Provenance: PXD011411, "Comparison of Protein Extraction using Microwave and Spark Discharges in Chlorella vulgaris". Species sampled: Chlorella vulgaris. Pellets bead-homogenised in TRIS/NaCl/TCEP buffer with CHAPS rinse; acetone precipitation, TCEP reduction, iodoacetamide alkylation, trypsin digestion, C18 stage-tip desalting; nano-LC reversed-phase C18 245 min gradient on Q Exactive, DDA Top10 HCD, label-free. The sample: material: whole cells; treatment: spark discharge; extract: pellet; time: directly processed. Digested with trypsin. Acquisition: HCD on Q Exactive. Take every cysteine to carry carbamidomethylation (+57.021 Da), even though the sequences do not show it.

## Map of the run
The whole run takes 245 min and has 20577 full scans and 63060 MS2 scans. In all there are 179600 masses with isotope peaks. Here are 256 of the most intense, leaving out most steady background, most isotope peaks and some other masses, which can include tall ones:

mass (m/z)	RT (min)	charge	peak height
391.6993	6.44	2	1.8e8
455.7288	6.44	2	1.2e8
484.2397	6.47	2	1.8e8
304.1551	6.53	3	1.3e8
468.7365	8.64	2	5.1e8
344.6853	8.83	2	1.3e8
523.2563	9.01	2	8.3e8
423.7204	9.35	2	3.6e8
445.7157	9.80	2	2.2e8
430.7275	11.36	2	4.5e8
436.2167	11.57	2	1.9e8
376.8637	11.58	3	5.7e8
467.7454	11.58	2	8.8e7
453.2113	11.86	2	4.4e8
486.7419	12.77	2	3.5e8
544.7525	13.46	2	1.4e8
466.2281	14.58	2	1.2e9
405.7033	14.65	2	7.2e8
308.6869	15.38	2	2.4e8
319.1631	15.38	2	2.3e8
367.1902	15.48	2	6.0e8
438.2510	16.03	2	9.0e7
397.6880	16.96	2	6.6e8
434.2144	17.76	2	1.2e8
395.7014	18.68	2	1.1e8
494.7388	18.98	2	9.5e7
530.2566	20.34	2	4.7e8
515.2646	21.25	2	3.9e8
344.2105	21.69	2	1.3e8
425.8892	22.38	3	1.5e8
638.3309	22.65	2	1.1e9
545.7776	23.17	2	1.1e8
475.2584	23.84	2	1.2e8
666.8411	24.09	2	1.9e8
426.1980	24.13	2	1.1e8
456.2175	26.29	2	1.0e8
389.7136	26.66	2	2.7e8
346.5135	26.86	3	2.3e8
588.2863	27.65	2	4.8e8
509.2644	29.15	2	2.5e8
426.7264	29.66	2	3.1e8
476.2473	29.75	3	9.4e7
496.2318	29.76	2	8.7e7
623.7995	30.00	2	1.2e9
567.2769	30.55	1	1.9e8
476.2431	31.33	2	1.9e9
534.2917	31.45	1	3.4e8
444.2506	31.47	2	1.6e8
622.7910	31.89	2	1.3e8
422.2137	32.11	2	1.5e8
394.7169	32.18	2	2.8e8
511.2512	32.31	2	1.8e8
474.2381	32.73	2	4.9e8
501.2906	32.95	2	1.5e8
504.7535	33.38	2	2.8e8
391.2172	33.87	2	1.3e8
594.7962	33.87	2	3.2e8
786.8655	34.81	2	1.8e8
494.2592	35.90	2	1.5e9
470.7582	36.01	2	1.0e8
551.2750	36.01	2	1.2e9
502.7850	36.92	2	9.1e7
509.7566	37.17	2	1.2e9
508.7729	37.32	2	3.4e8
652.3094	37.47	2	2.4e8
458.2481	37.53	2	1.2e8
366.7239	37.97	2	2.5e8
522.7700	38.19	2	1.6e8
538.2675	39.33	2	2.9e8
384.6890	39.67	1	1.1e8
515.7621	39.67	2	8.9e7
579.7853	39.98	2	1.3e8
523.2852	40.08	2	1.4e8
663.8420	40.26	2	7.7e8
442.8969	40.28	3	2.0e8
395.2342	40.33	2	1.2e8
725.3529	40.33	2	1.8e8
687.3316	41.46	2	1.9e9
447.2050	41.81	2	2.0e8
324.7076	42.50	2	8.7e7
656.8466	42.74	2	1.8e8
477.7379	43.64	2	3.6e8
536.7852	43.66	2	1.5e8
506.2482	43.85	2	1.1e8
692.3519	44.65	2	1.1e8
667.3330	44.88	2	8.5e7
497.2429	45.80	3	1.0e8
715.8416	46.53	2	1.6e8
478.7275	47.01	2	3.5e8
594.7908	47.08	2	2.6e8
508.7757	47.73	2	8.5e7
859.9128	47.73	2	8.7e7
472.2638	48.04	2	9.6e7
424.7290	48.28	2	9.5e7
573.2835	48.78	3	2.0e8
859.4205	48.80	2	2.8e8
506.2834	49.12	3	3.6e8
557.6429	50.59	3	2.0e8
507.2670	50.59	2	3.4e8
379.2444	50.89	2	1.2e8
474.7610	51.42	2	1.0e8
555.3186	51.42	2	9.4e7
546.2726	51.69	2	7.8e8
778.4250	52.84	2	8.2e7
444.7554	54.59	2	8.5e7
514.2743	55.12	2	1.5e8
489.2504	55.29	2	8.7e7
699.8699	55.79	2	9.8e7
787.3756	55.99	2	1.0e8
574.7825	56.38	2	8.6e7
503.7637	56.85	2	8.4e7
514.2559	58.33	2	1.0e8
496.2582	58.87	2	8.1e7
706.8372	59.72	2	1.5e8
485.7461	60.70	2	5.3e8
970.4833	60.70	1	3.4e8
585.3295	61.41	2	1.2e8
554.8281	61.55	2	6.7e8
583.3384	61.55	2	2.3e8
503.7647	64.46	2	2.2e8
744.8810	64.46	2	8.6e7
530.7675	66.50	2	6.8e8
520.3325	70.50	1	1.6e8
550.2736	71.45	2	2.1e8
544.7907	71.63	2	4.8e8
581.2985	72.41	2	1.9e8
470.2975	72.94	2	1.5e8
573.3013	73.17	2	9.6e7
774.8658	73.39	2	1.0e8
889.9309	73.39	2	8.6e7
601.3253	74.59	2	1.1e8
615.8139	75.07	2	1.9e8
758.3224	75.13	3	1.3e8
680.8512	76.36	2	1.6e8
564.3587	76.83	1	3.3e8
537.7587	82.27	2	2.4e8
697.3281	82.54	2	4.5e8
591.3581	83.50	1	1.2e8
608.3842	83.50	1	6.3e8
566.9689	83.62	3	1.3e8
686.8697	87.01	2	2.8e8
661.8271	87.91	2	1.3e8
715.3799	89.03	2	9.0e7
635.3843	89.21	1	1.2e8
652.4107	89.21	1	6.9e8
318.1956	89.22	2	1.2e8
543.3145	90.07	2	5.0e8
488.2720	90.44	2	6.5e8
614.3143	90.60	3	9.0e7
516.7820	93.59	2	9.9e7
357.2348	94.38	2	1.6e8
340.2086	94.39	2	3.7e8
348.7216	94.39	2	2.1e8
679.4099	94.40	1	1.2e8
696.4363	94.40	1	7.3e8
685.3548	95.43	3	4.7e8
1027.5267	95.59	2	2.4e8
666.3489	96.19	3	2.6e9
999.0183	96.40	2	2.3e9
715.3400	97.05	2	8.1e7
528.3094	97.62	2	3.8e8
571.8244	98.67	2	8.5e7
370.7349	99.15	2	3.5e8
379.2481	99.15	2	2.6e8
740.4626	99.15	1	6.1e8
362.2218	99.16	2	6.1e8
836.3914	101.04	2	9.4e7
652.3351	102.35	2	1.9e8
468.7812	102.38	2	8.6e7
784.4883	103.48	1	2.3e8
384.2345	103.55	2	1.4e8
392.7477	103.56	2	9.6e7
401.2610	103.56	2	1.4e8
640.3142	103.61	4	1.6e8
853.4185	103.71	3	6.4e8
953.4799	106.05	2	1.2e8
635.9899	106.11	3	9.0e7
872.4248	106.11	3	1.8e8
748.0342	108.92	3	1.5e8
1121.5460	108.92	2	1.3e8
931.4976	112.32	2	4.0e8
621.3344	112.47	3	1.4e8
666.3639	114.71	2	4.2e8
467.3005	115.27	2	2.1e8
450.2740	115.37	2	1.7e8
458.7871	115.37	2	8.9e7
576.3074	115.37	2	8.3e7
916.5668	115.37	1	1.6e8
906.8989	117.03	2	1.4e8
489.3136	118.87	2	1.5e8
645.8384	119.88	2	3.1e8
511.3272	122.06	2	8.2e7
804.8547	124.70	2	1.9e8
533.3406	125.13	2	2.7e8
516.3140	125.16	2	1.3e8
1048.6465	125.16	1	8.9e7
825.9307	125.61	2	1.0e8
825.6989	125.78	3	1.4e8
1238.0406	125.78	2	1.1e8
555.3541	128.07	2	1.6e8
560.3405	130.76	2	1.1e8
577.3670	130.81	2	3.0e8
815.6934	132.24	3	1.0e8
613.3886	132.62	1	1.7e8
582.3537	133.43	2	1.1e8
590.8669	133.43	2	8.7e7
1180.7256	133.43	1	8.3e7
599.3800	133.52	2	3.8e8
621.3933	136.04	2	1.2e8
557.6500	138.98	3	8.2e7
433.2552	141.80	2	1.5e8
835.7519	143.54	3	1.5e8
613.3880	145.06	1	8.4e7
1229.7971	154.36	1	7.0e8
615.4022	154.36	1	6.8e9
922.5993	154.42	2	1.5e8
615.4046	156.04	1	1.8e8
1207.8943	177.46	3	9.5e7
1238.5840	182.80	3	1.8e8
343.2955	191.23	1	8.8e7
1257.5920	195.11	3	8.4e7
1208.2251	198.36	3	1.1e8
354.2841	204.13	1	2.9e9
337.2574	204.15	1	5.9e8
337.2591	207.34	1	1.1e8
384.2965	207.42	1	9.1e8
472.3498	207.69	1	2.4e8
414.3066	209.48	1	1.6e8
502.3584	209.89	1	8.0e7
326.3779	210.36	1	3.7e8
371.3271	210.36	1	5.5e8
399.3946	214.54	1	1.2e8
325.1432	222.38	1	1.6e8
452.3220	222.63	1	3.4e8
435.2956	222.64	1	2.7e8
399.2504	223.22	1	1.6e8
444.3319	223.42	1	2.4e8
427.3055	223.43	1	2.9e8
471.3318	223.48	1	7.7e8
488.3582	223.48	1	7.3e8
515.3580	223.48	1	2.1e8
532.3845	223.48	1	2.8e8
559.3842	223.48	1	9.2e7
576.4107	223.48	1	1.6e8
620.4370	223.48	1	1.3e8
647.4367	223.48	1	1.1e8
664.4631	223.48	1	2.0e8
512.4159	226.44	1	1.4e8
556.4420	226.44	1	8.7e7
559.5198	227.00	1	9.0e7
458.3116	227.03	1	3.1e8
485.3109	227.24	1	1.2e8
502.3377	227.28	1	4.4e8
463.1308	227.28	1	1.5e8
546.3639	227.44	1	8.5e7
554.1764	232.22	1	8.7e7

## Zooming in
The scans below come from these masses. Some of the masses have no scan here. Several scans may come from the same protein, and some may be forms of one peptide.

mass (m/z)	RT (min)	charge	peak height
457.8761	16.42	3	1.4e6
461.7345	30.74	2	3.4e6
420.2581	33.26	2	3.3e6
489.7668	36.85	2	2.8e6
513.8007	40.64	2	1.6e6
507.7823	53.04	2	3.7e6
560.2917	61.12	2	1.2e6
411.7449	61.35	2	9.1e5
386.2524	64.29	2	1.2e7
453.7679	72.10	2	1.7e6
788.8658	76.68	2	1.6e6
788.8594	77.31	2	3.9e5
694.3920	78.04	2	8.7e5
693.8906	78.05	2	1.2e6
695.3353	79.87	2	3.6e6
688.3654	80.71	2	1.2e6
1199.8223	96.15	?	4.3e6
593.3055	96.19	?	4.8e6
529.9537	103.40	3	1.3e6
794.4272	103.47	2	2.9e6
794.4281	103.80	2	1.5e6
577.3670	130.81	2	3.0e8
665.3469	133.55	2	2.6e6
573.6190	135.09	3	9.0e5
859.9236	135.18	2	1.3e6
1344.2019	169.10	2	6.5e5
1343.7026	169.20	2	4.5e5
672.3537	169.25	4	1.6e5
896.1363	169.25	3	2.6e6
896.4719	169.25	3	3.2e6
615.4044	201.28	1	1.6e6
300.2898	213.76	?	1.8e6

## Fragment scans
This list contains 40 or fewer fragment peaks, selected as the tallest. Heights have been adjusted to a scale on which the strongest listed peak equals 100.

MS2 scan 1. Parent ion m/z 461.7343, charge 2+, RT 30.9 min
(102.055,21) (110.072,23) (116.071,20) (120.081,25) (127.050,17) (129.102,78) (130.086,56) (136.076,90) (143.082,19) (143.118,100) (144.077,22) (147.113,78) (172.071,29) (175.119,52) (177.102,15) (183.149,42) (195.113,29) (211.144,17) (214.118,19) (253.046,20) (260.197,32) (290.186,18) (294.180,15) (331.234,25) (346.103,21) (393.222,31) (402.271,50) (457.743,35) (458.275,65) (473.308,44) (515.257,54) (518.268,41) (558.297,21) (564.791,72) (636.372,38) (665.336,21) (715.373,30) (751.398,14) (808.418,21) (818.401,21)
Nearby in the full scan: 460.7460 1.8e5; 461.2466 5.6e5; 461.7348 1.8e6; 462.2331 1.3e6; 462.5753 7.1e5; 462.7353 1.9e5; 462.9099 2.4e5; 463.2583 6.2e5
Labelled peaks:
147.113: y_1
260.197: y_2
331.234: y_3
402.271: y_4
473.308: y_5
636.372: y_6
751.398: y_7
808.418: y_8
172.071: b_2
129.102: y_1-H2O
130.086: y_1-NH3
144.077: a_2
214.118: AAA internal
136.076: Y immonium
Suggested sequence: NGDYAAAIK - 0.99

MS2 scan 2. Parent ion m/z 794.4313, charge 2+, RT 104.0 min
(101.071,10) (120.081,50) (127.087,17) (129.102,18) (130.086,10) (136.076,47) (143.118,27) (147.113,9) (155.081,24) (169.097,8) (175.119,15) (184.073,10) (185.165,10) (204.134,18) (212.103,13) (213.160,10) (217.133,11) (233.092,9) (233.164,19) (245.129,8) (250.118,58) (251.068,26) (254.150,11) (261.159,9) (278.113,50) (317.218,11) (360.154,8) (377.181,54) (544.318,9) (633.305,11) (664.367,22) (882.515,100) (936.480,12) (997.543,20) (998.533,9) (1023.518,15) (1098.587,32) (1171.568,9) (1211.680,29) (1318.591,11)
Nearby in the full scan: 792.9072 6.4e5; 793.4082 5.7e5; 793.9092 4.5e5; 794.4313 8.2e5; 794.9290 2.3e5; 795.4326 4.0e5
Labelled peaks:
175.119: y_1
544.318: y_5
882.515: y_9
997.543: y_10
1098.587: y_11
1211.680: y_12
278.113: b_2
377.181: b_3
360.154: b_3-NH3
250.118: a_2
169.097: PA internal
185.165: VL-CO internal
213.160: VL internal
136.076: Y immonium
Suggested sequence: NYVLTDPAAVAANLR - 0.99

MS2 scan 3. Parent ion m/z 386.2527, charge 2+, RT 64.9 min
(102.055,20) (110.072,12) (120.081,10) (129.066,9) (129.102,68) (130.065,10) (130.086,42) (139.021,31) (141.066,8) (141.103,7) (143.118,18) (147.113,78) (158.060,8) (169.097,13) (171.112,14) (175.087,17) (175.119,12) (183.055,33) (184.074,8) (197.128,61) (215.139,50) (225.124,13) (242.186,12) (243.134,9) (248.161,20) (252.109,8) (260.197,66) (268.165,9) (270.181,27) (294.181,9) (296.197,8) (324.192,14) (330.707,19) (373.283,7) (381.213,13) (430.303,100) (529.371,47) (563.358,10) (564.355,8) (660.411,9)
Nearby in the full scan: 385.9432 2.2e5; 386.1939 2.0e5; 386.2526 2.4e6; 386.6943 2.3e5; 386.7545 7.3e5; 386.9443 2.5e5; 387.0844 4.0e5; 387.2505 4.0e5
Labelled peaks:
147.113: y_1
260.197: y_2
373.283: y_3
430.303: y_4
529.371: y_5
243.134: b_2
129.102: y_1-H2O
130.086: y_1-NH3
242.186: y_2-H2O
225.124: b_2-H2O
324.192: b_3-H2O
381.213: b_4-H2O
102.055: a_1
215.139: a_2
143.118: GI-CO internal
171.112: GI internal
270.181: LVG internal
Suggested sequence: ELVGIIK - 0.95

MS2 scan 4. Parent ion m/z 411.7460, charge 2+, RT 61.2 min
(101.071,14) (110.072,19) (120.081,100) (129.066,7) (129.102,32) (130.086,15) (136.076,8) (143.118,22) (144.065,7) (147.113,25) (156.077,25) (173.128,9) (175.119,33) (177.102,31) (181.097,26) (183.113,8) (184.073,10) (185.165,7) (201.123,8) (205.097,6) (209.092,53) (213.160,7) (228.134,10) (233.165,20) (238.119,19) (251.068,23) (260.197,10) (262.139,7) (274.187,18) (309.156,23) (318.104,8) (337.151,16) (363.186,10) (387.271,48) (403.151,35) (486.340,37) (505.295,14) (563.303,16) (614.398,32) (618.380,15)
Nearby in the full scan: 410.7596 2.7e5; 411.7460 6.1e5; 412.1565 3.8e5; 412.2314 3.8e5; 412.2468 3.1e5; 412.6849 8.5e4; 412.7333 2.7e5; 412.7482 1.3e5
Labelled peaks:
175.119: y_1
274.187: y_2
387.271: y_3
486.340: y_4
614.398: y_6
209.092: b_2
337.151: b_4
181.097: a_2
238.119: a_3
309.156: a_4
228.134: GAV internal
101.071: Q immonium
Suggested sequence: [-17.0265]-QPGAVLVR - 0.99

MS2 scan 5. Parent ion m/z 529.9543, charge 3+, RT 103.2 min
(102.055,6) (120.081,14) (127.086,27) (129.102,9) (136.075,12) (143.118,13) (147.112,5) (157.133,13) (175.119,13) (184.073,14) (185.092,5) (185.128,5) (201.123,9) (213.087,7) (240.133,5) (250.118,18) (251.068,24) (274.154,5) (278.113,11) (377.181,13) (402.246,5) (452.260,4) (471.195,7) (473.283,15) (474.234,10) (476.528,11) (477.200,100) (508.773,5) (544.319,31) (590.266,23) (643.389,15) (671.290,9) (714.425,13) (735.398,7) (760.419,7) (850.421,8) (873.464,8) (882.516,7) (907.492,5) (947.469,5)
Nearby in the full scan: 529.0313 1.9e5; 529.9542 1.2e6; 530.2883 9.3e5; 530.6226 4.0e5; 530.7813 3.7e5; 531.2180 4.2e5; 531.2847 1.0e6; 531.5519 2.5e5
The same neutral mass as scan 2, in a different charge state. Recurring here: scan 2's b_2, b_3, y_1, y_5 and y_9.
Labelled peaks:
175.119: y_1
402.246: y_3
473.283: y_4
544.319: y_5
643.389: y_6
714.425: y_7
882.516: y_9
278.113: b_2
377.181: b_3
250.118: a_2
240.133: PAA internal
136.075: Y immonium
Suggested sequence: NYVLTDPAAVAANLR - 0.99

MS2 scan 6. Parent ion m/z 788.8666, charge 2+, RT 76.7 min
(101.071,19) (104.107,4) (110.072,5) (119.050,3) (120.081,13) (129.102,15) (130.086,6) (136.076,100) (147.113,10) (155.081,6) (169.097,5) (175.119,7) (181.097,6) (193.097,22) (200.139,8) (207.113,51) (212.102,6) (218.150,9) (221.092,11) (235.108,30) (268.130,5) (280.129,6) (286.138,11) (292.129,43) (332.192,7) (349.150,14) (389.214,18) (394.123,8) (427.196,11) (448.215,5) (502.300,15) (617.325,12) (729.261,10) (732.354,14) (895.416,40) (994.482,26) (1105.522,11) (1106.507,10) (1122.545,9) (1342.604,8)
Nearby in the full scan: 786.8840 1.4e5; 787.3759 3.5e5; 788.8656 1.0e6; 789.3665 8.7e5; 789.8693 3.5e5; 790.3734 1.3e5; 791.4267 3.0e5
Labelled peaks:
147.113: y_1
218.150: y_2
332.192: y_3
389.214: y_4
502.300: y_5
617.325: y_6
732.354: y_7
895.416: y_8
448.215: y_8^2+
994.482: y_9
1122.545: y_10
235.108: b_2
292.129: b_3
129.102: y_1-H2O
130.086: y_1-NH3
200.139: y_2-H2O
1105.522: y_10-NH3
207.113: a_2
193.097: YG-CO internal
221.092: YG internal
286.138: DLG internal
349.150: GYQ internal
394.123: YDD internal
101.071: Q immonium
136.076: Y immonium
Suggested sequence: AYGYQVYDDLGNAK - 0.99

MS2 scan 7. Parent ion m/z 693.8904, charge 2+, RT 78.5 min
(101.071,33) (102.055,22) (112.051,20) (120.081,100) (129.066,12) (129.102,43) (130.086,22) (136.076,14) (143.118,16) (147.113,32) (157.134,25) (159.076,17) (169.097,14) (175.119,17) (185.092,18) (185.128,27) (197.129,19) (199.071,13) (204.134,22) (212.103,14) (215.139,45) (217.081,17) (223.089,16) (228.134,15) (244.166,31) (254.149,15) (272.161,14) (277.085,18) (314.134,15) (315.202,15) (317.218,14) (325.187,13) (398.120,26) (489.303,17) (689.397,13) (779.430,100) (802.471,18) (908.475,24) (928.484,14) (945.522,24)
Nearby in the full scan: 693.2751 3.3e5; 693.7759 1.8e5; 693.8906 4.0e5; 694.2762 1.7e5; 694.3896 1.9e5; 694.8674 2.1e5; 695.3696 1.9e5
Labelled peaks:
147.113: y_1
244.166: y_2
315.202: y_3
689.397: y_6
945.522: y_8
185.128: b_2
272.161: b_3
129.102: y_1-H2O
130.086: y_1-NH3
928.484: y_8-NH3
254.149: b_3-H2O
325.187: b_4-H2O
908.475: b_9-NH3
157.134: a_2
101.071: Q immonium
120.081: F immonium
Suggested sequence: LASAVQQLNFAPK - 0.99

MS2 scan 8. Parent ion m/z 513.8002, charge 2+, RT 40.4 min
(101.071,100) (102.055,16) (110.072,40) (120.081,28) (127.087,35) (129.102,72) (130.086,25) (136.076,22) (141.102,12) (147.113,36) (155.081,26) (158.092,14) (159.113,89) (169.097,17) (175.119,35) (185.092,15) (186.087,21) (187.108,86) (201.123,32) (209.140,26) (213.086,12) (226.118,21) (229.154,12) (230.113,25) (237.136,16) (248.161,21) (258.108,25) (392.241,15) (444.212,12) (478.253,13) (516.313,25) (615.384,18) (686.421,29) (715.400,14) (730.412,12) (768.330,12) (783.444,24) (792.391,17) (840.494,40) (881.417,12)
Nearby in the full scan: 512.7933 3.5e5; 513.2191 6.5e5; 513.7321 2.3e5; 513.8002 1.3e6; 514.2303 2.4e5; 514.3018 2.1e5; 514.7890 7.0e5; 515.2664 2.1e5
Labelled peaks:
147.113: y_1
516.313: y_5
615.384: y_6
686.421: y_7
392.241: y_8^2+
840.494: y_9
187.108: b_2
129.102: y_1-H2O
130.086: y_1-NH3
169.097: b_2-H2O
226.118: b_3-H2O
159.113: a_2
101.071: Q immonium
Suggested sequence: SVGPAVAQGIK - 0.99

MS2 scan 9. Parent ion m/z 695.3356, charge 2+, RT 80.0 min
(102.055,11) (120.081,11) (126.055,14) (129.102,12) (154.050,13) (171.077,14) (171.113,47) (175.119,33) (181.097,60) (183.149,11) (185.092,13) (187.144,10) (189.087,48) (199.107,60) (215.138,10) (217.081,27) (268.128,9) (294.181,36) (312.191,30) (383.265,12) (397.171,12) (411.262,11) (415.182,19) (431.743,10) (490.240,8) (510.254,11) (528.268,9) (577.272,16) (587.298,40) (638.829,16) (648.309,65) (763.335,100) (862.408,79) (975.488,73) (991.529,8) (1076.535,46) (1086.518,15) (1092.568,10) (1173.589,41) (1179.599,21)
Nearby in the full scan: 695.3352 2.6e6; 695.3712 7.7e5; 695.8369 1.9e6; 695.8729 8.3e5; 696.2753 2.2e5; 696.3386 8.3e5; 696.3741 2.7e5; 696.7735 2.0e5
Labelled peaks:
175.119: y_1
490.240: y_3
577.272: y_4
648.309: y_5
763.335: y_6
862.408: y_7
975.488: y_8
1076.535: y_9
1173.589: y_10
587.298: y_10^2+
217.081: b_2
415.182: b_4
528.268: b_5
1086.518: b_10
397.171: b_4-H2O
510.254: b_5-H2O
189.087: a_2
171.113: PT-CO internal
181.097: PT-H2O internal
187.144: TL-CO internal
199.107: PT internal
215.138: TL internal
294.181: PTL-H2O internal
312.191: PTL internal
411.262: PTLV internal
102.055: E immonium
Suggested sequence: SEPTLVDASWER - 0.99

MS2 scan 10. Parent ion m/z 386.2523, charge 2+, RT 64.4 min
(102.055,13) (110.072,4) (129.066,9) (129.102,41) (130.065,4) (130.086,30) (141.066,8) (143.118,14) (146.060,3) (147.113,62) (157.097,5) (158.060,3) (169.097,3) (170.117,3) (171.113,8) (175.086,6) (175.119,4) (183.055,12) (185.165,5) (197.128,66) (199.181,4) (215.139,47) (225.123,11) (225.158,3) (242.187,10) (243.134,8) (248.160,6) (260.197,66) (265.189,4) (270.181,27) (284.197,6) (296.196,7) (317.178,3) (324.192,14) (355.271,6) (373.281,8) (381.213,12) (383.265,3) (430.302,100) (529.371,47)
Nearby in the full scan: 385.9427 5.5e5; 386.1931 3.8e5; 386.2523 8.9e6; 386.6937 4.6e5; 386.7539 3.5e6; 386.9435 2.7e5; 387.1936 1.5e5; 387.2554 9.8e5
Same precursor as scan 3. Recurring here: that scan's b_2, y_1, y_2, y_3, y_4 and y_5.
Labelled peaks:
147.113: y_1
260.197: y_2
373.281: y_3
430.302: y_4
529.371: y_5
265.189: y_5^2+
243.134: b_2
129.102: y_1-H2O
130.086: y_1-NH3
242.187: y_2-H2O
355.271: y_3-H2O
225.123: b_2-H2O
324.192: b_3-H2O
381.213: b_4-H2O
102.055: a_1
215.139: a_2
143.118: GI-CO internal
157.097: VG internal
171.113: GI internal
270.181: LVG internal
284.197: GII internal
383.265: LVGI internal
Suggested sequence: ELVGIIK - 0.95

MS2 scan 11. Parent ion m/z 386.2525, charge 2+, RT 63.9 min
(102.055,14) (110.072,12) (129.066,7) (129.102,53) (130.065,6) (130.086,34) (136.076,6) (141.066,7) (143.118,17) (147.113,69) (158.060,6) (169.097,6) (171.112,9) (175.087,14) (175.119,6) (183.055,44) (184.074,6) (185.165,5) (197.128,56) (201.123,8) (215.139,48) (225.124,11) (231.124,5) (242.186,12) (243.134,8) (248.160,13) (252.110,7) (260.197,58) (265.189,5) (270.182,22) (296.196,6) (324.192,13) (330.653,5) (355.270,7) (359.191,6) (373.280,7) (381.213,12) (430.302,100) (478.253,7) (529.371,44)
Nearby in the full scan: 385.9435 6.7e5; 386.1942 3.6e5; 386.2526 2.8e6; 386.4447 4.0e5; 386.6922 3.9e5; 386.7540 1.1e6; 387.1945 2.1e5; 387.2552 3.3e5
Same precursor as scan 3. The peaks in common include scan 3's b_2, y_1, y_2, y_3, y_4 and y_5.
Labelled peaks:
147.113: y_1
260.197: y_2
373.280: y_3
430.302: y_4
529.371: y_5
265.189: y_5^2+
243.134: b_2
129.102: y_1-H2O
130.086: y_1-NH3
242.186: y_2-H2O
355.270: y_3-H2O
225.124: b_2-H2O
324.192: b_3-H2O
381.213: b_4-H2O
102.055: a_1
215.139: a_2
143.118: GI-CO internal
171.112: GI internal
270.182: LVG internal
Suggested sequence: ELVGIIK - 0.90

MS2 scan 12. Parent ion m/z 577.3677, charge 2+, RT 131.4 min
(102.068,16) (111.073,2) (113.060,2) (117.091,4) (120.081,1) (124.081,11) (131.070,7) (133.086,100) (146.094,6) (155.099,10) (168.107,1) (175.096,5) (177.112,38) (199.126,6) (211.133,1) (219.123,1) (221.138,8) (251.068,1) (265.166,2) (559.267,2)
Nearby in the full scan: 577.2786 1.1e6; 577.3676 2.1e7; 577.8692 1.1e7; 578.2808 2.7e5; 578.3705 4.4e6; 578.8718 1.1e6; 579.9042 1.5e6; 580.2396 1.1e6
Labelled peaks: nothing assigned
Suggested sequence: no peptide assigned

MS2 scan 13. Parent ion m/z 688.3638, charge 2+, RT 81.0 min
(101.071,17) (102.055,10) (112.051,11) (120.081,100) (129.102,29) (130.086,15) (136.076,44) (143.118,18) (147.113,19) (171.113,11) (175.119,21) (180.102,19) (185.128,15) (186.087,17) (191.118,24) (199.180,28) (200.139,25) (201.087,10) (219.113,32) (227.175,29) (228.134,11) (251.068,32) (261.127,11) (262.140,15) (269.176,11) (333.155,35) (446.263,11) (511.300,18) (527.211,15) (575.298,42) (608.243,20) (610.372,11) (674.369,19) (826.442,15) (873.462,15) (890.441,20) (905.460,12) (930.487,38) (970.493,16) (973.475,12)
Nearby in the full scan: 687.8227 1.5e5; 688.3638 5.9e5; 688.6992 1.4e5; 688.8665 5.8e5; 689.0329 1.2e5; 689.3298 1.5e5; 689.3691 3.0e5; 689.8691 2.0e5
Labelled peaks:
147.113: y_1
262.140: y_2
446.263: y_4
575.298: y_5
674.369: y_6
873.462: y_8
930.487: y_9
219.113: b_2
333.155: b_3
129.102: y_1-H2O
130.086: y_1-NH3
191.118: a_2
143.118: LG-CO internal
171.113: LG internal
185.128: AI internal
186.087: AN internal
200.139: NL-CO internal
201.087: EA internal
228.134: NL internal
101.071: Q immonium
102.055: E immonium
120.081: F immonium
Suggested sequence: FANLGAQVEAIDK - 0.99

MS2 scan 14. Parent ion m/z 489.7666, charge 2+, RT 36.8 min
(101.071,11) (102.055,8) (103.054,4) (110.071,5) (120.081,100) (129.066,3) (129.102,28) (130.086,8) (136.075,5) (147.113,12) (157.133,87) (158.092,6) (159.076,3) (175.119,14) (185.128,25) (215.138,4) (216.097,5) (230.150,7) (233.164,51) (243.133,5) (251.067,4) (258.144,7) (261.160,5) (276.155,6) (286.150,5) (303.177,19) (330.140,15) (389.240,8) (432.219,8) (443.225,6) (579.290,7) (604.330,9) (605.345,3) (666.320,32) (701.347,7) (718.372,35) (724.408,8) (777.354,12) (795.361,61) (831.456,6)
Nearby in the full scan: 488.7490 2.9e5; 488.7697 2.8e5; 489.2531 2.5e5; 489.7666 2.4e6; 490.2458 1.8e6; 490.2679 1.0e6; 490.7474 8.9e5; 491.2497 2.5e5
Labelled peaks:
147.113: y_1
276.155: y_2
389.240: y_3
604.330: y_5
718.372: y_6
831.456: y_7
261.160: b_2
129.102: y_1-H2O
130.086: y_1-NH3
258.144: y_2-H2O
701.347: y_6-NH3
233.164: a_2
330.140: NSQ internal
443.225: INSQ internal
101.071: Q immonium
102.055: E immonium
120.081: F immonium
Suggested sequence: FINSQIEK - 0.99

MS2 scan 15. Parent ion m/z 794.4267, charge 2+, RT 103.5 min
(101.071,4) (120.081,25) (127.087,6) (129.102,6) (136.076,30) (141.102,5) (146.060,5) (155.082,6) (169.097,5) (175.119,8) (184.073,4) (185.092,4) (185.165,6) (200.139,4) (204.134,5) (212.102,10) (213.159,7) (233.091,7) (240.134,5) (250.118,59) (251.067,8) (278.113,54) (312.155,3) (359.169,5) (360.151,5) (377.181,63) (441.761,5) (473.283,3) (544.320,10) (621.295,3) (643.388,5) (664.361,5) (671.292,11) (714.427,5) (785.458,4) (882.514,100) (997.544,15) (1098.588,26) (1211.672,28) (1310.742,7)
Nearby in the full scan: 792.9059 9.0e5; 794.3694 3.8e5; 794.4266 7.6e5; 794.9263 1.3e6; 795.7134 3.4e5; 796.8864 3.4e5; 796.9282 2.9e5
Same neutral mass as scan 5, at another charge and at about the same time. Shared peaks include scan 5's b_2, b_3, y_1, y_4, y_5, y_6, y_7 and y_9.
Labelled peaks:
175.119: y_1
473.283: y_4
544.320: y_5
643.388: y_6
714.427: y_7
785.458: y_8
882.514: y_9
441.761: y_9^2+
997.544: y_10
1098.588: y_11
1211.672: y_12
1310.742: y_13
278.113: b_2
377.181: b_3
359.169: b_3-H2O
250.118: a_2
141.102: PA-CO internal
169.097: PA internal
185.165: VL-CO internal
213.159: VL internal
240.134: PAA internal
136.076: Y immonium
Suggested sequence: NYVLTDPAAVAANLR - 0.99

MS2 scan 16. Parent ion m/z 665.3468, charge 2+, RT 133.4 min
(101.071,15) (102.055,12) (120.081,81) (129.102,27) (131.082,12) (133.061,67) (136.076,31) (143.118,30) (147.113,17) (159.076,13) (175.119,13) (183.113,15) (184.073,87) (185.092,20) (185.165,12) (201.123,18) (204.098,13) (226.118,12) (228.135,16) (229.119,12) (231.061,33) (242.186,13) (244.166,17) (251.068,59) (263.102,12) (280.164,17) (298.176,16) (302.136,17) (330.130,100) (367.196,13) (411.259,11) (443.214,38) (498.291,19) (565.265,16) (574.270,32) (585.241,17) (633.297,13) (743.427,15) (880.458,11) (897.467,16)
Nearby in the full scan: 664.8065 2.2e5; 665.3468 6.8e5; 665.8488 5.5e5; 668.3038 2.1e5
Labelled peaks:
133.061: y_1
204.098: y_2
231.061: b_2
330.130: b_3
443.214: b_4
302.136: a_3
280.164: PSI-H2O internal
298.176: PSI internal
411.259: PSIL internal
498.291: PSILS internal
Suggested sequence: DDVIVSPSILSAN - 0.65

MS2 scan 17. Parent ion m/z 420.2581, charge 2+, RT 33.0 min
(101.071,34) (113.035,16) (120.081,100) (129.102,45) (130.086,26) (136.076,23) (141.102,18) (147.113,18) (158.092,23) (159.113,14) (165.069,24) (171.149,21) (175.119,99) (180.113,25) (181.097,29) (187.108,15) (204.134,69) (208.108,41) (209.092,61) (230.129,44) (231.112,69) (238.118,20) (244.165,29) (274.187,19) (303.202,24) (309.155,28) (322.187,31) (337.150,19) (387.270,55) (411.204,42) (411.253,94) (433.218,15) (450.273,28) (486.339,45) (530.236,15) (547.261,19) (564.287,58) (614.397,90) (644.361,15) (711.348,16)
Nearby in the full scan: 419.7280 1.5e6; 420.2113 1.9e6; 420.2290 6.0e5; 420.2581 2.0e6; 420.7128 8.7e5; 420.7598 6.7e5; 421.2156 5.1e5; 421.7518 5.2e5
Relative to scan 4, this peptide measures about 17.02 Da heavier. Recurring here: that scan's y_1, y_2, y_3, y_4 and y_6.
Labelled peaks:
175.119: y_1
274.187: y_2
387.270: y_3
486.339: y_4
614.397: y_6
158.092: y_1-NH3
208.108: b_2-H2O
209.092: b_2-NH3
337.150: b_4-NH3
101.071: a_1
411.253: precursor-H2O^2+
Suggested sequence: QPGAVLVR - 0.99

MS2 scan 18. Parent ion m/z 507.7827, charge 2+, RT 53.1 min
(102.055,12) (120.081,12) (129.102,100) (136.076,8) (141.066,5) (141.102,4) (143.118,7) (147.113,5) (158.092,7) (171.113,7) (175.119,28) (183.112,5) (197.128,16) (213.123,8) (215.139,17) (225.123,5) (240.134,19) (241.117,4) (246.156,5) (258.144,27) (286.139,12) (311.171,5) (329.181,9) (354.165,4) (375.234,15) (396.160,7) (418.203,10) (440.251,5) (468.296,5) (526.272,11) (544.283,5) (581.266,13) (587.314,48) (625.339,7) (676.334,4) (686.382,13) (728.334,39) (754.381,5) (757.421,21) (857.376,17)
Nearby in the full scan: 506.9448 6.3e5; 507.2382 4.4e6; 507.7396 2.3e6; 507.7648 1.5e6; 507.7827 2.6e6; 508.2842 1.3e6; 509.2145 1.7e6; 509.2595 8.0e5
Labelled peaks:
175.119: y_1
375.234: y_3
587.314: y_5
686.382: y_6
757.421: y_7
258.144: b_3
329.181: b_4
158.092: y_1-NH3
141.066: b_2-H2O
240.134: b_3-H2O
311.171: b_4-H2O
Suggested sequence: GTVAVPDSLR - 0.99

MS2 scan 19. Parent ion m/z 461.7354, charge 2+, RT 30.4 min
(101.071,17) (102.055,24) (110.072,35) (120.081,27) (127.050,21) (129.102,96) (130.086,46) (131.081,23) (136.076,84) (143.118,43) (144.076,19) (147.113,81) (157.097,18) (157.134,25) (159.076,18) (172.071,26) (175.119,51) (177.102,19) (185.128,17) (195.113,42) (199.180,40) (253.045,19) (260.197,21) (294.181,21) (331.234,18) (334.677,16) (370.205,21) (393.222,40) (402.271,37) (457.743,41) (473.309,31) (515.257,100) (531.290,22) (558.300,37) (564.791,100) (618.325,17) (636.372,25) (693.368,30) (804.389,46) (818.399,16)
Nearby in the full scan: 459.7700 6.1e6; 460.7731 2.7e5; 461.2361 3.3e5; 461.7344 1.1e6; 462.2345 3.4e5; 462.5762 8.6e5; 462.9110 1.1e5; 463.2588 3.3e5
Same precursor as scan 1. Recurring here: scan 1's b_2, y_1, y_2, y_3, y_4, y_5 and y_6.
Labelled peaks:
147.113: y_1
260.197: y_2
331.234: y_3
402.271: y_4
473.309: y_5
636.372: y_6
172.071: b_2
129.102: y_1-H2O
130.086: y_1-NH3
144.076: a_2
136.076: Y immonium
Suggested sequence: NGDYAAAIK - 0.99

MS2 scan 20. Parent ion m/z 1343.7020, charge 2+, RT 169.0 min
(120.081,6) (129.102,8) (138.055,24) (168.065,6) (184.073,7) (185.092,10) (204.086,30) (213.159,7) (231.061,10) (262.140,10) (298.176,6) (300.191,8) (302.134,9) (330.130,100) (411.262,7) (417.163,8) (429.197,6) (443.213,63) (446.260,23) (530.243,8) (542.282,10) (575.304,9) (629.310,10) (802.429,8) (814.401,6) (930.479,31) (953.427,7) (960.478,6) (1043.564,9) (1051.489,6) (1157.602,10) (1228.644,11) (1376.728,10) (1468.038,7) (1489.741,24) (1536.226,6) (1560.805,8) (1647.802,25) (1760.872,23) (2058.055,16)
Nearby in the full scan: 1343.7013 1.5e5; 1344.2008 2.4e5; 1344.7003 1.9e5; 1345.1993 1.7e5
Compared with scan 13, the neutral mass is about 1310.68 Da heavier. Shared peaks include scan 13's y_2, y_4, y_5 and y_9.
Labelled peaks:
262.140: y_2
446.260: y_4
575.304: y_5
802.429: y_7
930.479: y_9
1043.564: y_10
1157.602: y_11
1228.644: y_12
1489.741: y_14
1560.805: y_15
1647.802: y_16
2058.055: y_20
231.061: b_2
330.130: b_3
443.213: b_4
542.282: b_5
629.310: b_6
129.102: y_1-H2O
302.134: a_3
185.092: SP internal
213.159: VI internal
298.176: PSI internal
300.191: IVS internal
411.262: PSIL internal
429.197: EAID internal
120.081: F immonium
Suggested sequence: DDVIVSPSILSANFANLGAQVEAIDK - 0.99

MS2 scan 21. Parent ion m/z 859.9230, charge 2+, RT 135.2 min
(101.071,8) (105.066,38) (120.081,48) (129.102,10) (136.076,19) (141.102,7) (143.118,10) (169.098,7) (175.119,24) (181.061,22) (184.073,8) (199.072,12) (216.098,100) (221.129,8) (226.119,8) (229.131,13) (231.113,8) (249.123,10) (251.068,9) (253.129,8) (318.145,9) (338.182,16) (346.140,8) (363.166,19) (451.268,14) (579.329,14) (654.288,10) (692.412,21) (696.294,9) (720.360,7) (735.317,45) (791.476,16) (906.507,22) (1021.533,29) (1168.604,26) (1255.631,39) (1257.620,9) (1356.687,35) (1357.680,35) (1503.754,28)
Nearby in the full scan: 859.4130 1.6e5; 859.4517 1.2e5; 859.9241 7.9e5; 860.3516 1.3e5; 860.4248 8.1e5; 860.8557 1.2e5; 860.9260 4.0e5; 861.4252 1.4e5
Labelled peaks:
175.119: y_1
338.182: y_2
451.268: y_3
579.329: y_4
692.412: y_5
791.476: y_6
906.507: y_7
1021.533: y_8
1168.604: y_9
1255.631: y_10
1356.687: y_11
1503.754: y_12
216.098: b_2
363.166: b_3
199.072: b_2-NH3
346.140: b_3-NH3
221.129: FT-CO internal
231.113: FT-H2O internal
249.123: FT internal
101.071: Q immonium
120.081: F immonium
136.076: Y immonium
1357.680: y_11 M+1
Suggested sequence: SQFTSFDDVLQLYR - 0.99

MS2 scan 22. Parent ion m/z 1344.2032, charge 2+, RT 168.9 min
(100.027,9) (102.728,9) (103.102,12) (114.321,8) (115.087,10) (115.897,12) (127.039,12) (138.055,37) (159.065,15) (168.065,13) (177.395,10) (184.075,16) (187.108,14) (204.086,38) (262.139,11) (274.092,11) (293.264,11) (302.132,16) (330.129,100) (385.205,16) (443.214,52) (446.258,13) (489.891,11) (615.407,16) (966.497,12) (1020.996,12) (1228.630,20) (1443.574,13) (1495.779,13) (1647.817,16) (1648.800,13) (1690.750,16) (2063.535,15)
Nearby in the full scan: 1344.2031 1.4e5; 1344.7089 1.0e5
Labelled peaks:
262.139: y_2
446.258: y_4
1228.630: y_12
1647.817: y_16
330.129: b_3
443.214: b_4
302.132: a_3
385.205: SPSI internal
Suggested sequence: DDVIVSPSILSANFANLGAQVEAIDK with an M+1 precursor - 0.60

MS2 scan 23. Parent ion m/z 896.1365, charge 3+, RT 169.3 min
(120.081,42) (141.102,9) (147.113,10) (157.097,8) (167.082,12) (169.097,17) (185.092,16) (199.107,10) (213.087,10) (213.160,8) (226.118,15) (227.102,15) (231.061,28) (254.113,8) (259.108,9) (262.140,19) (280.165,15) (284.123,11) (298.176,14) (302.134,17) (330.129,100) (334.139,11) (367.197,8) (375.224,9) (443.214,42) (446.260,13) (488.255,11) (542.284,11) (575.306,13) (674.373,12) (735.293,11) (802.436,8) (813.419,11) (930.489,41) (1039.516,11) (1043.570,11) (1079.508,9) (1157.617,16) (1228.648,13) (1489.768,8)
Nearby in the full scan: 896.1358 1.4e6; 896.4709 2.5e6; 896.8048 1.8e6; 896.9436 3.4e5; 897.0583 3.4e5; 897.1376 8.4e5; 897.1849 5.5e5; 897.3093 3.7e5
Same neutral mass as scan 20, at another charge and at about the same time. The peaks in common include scan 20's y_4, y_5, y_7, y_9, y_10, y_11, y_12 and y_14.
Labelled peaks:
147.113: y_1
262.140: y_2
375.224: y_3
446.260: y_4
575.306: y_5
674.373: y_6
802.436: y_7
930.489: y_9
1043.570: y_10
1157.617: y_11
1228.648: y_12
1489.768: y_14
231.061: b_2
330.129: b_3
443.214: b_4
542.284: b_5
302.134: a_3
157.097: SP-CO internal
167.082: SP-H2O internal
185.092: SP internal
213.160: VI internal
280.165: PSI-H2O internal
298.176: PSI internal
120.081: F immonium
Suggested sequence: DDVIVSPSILSANFANLGAQVEAIDK - 0.99

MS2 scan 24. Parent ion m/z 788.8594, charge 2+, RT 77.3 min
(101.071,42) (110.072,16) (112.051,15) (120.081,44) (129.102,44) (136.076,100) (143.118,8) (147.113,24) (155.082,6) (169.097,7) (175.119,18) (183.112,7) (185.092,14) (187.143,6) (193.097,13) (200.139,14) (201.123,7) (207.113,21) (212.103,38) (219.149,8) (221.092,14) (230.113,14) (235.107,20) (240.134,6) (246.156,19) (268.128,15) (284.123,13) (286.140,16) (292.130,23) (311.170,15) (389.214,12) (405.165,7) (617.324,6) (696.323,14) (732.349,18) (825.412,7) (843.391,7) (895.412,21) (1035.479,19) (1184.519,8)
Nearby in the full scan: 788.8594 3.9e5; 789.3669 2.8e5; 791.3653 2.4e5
Same precursor as scan 6. Recurring here: that scan's b_2, b_3, y_1, y_4, y_6, y_7 and y_8.
Labelled peaks:
147.113: y_1
389.214: y_4
617.324: y_6
732.349: y_7
895.412: y_8
235.107: b_2
292.130: b_3
129.102: y_1-H2O
200.139: y_2-H2O
201.123: y_2-NH3
207.113: a_2
286.140: DLG internal
101.071: Q immonium
136.076: Y immonium
Suggested sequence: AYGYQVYDDLGNAK - 0.90

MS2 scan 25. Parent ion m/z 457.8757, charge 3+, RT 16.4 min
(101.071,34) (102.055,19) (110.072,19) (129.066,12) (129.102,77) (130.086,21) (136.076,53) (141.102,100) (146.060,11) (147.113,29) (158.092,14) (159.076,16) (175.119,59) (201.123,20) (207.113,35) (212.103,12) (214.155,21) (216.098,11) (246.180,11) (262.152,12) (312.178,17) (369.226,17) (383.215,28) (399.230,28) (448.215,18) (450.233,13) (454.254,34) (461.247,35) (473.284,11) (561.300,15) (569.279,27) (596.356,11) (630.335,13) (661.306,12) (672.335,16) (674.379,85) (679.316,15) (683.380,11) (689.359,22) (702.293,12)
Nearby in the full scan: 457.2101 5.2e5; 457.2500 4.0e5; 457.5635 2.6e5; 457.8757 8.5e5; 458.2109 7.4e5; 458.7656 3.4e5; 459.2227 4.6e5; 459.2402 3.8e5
Labelled peaks:
175.119: y_1
312.178: y_2
383.215: y_3
454.254: y_4
569.279: y_5
702.293: b_6
158.092: y_1-NH3
110.072: H immonium
Suggested sequence: KIDDDDTDAAHR - 0.99

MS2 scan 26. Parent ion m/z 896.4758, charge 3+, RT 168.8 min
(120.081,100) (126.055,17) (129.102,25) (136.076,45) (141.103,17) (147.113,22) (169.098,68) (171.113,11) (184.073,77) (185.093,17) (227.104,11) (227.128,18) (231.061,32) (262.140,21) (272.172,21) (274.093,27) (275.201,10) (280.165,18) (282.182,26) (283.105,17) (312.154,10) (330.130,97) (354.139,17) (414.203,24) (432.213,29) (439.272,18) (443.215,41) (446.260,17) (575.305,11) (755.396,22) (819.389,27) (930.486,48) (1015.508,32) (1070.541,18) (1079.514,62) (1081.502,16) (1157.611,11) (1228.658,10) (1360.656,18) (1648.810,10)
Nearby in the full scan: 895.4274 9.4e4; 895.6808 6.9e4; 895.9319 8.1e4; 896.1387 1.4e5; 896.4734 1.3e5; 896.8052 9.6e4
Labelled peaks:
147.113: y_1
262.140: y_2
446.260: y_4
575.305: y_5
930.486: y_9
1157.611: y_11
1228.658: y_12
231.061: b_2
330.130: b_3
443.215: b_4
129.102: y_1-H2O
120.081: F immonium
Suggested sequence: DDVIVSPSILSANFANLGAQVEAIDK with an M+1 precursor - 0.80; else DDVIVSPSILSAN[+0.9840]FANLGAQVEAIDK - 0.10
The extra dalton could be deamidation or an isotope peak.

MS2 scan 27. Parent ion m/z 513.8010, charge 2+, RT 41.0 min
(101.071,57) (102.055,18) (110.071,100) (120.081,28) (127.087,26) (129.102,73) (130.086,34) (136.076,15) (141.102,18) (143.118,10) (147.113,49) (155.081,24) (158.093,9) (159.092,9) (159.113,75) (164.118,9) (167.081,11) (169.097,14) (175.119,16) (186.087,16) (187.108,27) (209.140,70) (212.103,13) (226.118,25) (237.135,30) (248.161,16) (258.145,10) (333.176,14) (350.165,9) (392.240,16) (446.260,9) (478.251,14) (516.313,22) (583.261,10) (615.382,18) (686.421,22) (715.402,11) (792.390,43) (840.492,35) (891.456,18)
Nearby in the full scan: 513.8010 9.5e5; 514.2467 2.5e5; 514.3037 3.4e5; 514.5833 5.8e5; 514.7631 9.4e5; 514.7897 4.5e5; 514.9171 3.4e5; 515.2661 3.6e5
The same precursor as scan 8. Shared peaks include that scan's b_2, y_1, y_5, y_6, y_7, y_8^2+ and y_9.
Labelled peaks:
147.113: y_1
516.313: y_5
615.382: y_6
686.421: y_7
392.240: y_8^2+
840.492: y_9
187.108: b_2
129.102: y_1-H2O
130.086: y_1-NH3
169.097: b_2-H2O
226.118: b_3-H2O
159.113: a_2
101.071: Q immonium
Suggested sequence: SVGPAVAQGIK - 0.99
Looks chimeric with: HVMTNLGEK/2 at m/z 514.76, with b_2 237.135, y_3 333.176, y_4 446.260, y_7 792.390, y_8 891.456

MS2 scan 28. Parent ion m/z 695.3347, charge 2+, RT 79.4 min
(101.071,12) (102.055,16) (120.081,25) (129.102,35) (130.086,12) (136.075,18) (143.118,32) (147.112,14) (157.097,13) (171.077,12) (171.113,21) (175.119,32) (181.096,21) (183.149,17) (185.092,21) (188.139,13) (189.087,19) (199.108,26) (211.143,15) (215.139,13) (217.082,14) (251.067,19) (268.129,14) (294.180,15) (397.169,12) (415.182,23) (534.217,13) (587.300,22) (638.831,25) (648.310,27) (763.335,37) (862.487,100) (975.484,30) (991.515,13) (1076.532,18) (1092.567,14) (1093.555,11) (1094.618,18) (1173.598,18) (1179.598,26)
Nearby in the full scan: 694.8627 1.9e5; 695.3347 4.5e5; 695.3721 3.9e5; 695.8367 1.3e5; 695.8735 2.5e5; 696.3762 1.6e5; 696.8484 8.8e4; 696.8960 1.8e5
The same precursor as scan 9. Shared peaks include that scan's b_4, y_1, y_5, y_6, y_8, y_9, y_10 and y_10^2+.
Labelled peaks:
175.119: y_1
648.310: y_5
763.335: y_6
975.484: y_8
1076.532: y_9
1173.598: y_10
587.300: y_10^2+
217.082: b_2
415.182: b_4
397.169: b_4-H2O
189.087: a_2
102.055: E immonium
Suggested sequence: SEPTLVDASWER - 0.99

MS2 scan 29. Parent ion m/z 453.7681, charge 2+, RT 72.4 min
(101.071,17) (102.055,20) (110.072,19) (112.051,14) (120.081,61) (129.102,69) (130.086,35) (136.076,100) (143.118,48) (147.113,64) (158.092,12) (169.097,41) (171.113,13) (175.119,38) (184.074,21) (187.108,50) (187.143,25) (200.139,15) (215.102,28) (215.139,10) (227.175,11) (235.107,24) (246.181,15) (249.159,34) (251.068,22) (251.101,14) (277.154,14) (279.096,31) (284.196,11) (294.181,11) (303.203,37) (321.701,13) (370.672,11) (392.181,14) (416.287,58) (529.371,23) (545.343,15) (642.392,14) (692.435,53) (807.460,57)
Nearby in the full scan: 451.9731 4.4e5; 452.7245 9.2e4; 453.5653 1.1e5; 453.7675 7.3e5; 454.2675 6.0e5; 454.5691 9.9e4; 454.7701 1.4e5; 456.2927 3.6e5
Labelled peaks:
147.113: y_1
246.181: y_2
303.203: y_3
416.287: y_4
529.371: y_5
692.435: y_6
807.460: y_7
215.102: b_2
129.102: y_1-H2O
130.086: y_1-NH3
187.108: a_2
143.118: LG-CO internal
171.113: LG internal
227.175: IL internal
249.159: YI-CO internal
251.101: DY-CO internal
277.154: YI internal
279.096: DY internal
284.196: ILG internal
392.181: DYI internal
136.076: Y immonium
Suggested sequence: VDYILGVK - 0.99

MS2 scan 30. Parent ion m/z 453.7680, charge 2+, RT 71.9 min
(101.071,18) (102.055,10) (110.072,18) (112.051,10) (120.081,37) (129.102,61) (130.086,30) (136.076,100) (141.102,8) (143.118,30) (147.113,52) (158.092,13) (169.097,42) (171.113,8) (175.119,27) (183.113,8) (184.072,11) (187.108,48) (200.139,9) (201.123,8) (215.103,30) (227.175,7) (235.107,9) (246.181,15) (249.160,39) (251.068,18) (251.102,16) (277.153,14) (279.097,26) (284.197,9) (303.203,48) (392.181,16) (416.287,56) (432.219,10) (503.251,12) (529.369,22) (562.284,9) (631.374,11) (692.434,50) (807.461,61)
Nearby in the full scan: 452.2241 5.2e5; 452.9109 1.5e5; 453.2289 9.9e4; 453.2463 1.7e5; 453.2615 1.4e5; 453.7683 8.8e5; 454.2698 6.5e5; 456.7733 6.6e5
The same precursor as scan 29. The peaks in common include that scan's b_2, y_1, y_2, y_3, y_4, y_5, y_6 and y_7.
Labelled peaks:
147.113: y_1
246.181: y_2
303.203: y_3
416.287: y_4
529.369: y_5
692.434: y_6
807.461: y_7
215.103: b_2
129.102: y_1-H2O
130.086: y_1-NH3
187.108: a_2
143.118: LG-CO internal
171.113: LG internal
227.175: IL internal
249.160: YI-CO internal
251.102: DY-CO internal
277.153: YI internal
279.097: DY internal
284.197: ILG internal
392.181: DYI internal
136.076: Y immonium
Suggested sequence: VDYILGVK - 0.99

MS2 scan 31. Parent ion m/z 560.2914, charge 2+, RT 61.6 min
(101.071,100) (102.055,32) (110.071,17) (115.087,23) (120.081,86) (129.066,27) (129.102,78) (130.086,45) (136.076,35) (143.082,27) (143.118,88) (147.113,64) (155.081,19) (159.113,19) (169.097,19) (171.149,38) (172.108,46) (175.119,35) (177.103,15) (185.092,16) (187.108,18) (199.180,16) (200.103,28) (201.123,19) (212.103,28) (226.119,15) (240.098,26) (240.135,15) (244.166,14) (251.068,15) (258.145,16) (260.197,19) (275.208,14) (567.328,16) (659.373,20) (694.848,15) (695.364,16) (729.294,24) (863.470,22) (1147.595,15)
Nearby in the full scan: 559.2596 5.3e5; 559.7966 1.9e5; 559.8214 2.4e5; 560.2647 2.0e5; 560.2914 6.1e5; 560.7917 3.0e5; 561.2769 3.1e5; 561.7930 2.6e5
Labelled peaks:
147.113: y_1
260.197: y_2
659.373: y_6
863.470: y_8
129.102: y_1-H2O
130.086: y_1-NH3
240.098: b_2-NH3
729.294: b_7-H2O
101.071: a_1
120.081: F immonium
Suggested sequence: QQGFNGDLLK - 0.85

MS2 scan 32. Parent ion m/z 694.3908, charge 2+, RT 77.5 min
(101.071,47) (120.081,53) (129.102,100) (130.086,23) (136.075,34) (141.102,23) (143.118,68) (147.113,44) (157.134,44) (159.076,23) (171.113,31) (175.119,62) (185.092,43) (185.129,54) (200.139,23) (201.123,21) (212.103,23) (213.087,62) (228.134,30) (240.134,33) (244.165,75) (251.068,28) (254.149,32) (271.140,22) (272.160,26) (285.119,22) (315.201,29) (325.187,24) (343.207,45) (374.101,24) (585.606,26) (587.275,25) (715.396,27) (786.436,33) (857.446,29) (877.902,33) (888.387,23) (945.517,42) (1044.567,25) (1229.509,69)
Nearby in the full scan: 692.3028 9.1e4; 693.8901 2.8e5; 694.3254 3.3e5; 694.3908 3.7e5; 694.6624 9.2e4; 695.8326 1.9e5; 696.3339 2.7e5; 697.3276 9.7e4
Labelled peaks:
147.113: y_1
244.165: y_2
315.201: y_3
945.517: y_8
185.129: b_2
272.160: b_3
129.102: y_1-H2O
130.086: y_1-NH3
254.149: b_3-H2O
325.187: b_4-H2O
157.134: a_2
101.071: Q immonium
120.081: F immonium
Suggested sequence: LASAVQQLNFAPK with an M+1 precursor - 0.99

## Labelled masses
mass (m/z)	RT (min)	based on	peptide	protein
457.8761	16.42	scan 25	KIDDDDTDAAHR	Lipoxygenase (A0A9D4TMF6)
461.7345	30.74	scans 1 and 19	NGDYAAAIK	Ribulose-phosphate 3-epimerase (A0A9D4YVA8)
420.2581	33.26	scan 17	QPGAVLVR	Lipoxygenase (A0A9D4TMF6)
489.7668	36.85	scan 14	FINSQIEK	Ribulose-phosphate 3-epimerase (A0A9D4YVA8)
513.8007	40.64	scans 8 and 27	SVGPAVAQGIK	Lipoxygenase (A0A9D4TMF6)
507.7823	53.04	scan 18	GTVAVPDSLR	Lipoxygenase (A0A9D4TMF6)
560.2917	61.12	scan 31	QQGFNGDLLK	Lipoxygenase (A0A9D4TMF6)
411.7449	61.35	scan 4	[-17.0265]-QPGAVLVR	Lipoxygenase (A0A9D4TMF6)
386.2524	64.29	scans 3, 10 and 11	ELVGIIK	Uncharacterized protein (A0A9D4YWL3)
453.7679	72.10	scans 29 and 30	VDYILGVK	Lipoxygenase (A0A9D4TMF6)
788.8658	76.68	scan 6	AYGYQVYDDLGNAK	Lipoxygenase (A0A9D4TMF6)
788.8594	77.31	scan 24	AYGYQVYDDLGNAK	Lipoxygenase (A0A9D4TMF6)
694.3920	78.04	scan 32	LASAVQQLNFAPK with an M+1 precursor	a variant or close relative of Lipoxygenase (A0A9D4TMF6)
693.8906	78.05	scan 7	LASAVQQLNFAPK	a variant or close relative of Lipoxygenase (A0A9D4TMF6)
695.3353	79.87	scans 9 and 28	SEPTLVDASWER	Lipoxygenase (A0A9D4TMF6)
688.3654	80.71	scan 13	FANLGAQVEAIDK	Ribulose-phosphate 3-epimerase (A0A9D4YVA8)
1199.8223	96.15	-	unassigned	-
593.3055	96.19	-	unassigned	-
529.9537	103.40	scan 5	NYVLTDPAAVAANLR	a variant or close relative of Lipoxygenase (A0A9D4TMF6)
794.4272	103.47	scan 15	NYVLTDPAAVAANLR	a variant or close relative of Lipoxygenase (A0A9D4TMF6)
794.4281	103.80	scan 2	NYVLTDPAAVAANLR	a variant or close relative of Lipoxygenase (A0A9D4TMF6)
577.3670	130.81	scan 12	likely an ethoxylated polymer, in a series 44.026 Da apart in neutral mass	-
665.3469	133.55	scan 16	DDVIVSPSILSAN (uncertain)	Ribulose-phosphate 3-epimerase (A0A9D4YVA8), if the peptide is right
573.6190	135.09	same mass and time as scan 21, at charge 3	SQFTSFDDVLQLYR	Lipoxygenase (A0A9D4TMF6)
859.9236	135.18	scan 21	SQFTSFDDVLQLYR	Lipoxygenase (A0A9D4TMF6)
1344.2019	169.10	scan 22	DDVIVSPSILSANFANLGAQVEAIDK with an M+1 precursor (uncertain)	Ribulose-phosphate 3-epimerase (A0A9D4YVA8), if the peptide is right
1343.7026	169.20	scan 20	DDVIVSPSILSANFANLGAQVEAIDK	Ribulose-phosphate 3-epimerase (A0A9D4YVA8)
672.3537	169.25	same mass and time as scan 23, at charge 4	DDVIVSPSILSANFANLGAQVEAIDK	Ribulose-phosphate 3-epimerase (A0A9D4YVA8)
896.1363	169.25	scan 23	DDVIVSPSILSANFANLGAQVEAIDK	Ribulose-phosphate 3-epimerase (A0A9D4YVA8)
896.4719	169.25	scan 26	DDVIVSPSILSANFANLGAQVEAIDK with an M+1 precursor (uncertain)	Ribulose-phosphate 3-epimerase (A0A9D4YVA8)
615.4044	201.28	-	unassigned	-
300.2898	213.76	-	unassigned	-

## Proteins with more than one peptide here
- Scans 1, 13, 14, 19, 20, 23 and 26: 4 peptides of Ribulose-phosphate 3-epimerase (D9Q98_006497, A0A9D4YVA8). These scans cover residues 40-65, 189-196 and 246-254 of its 267 residues. Scans 16 and 22 may belong here too.
- Scans 2, 4, 5, 6, 7, 8, 9, 15, 17, 18, 21, 24, 25, 27, 28, 29, 30, 31 and 32: 11 peptides of Lipoxygenase (D9Q98_005627, A0A9D4TMF6) or of its close relatives.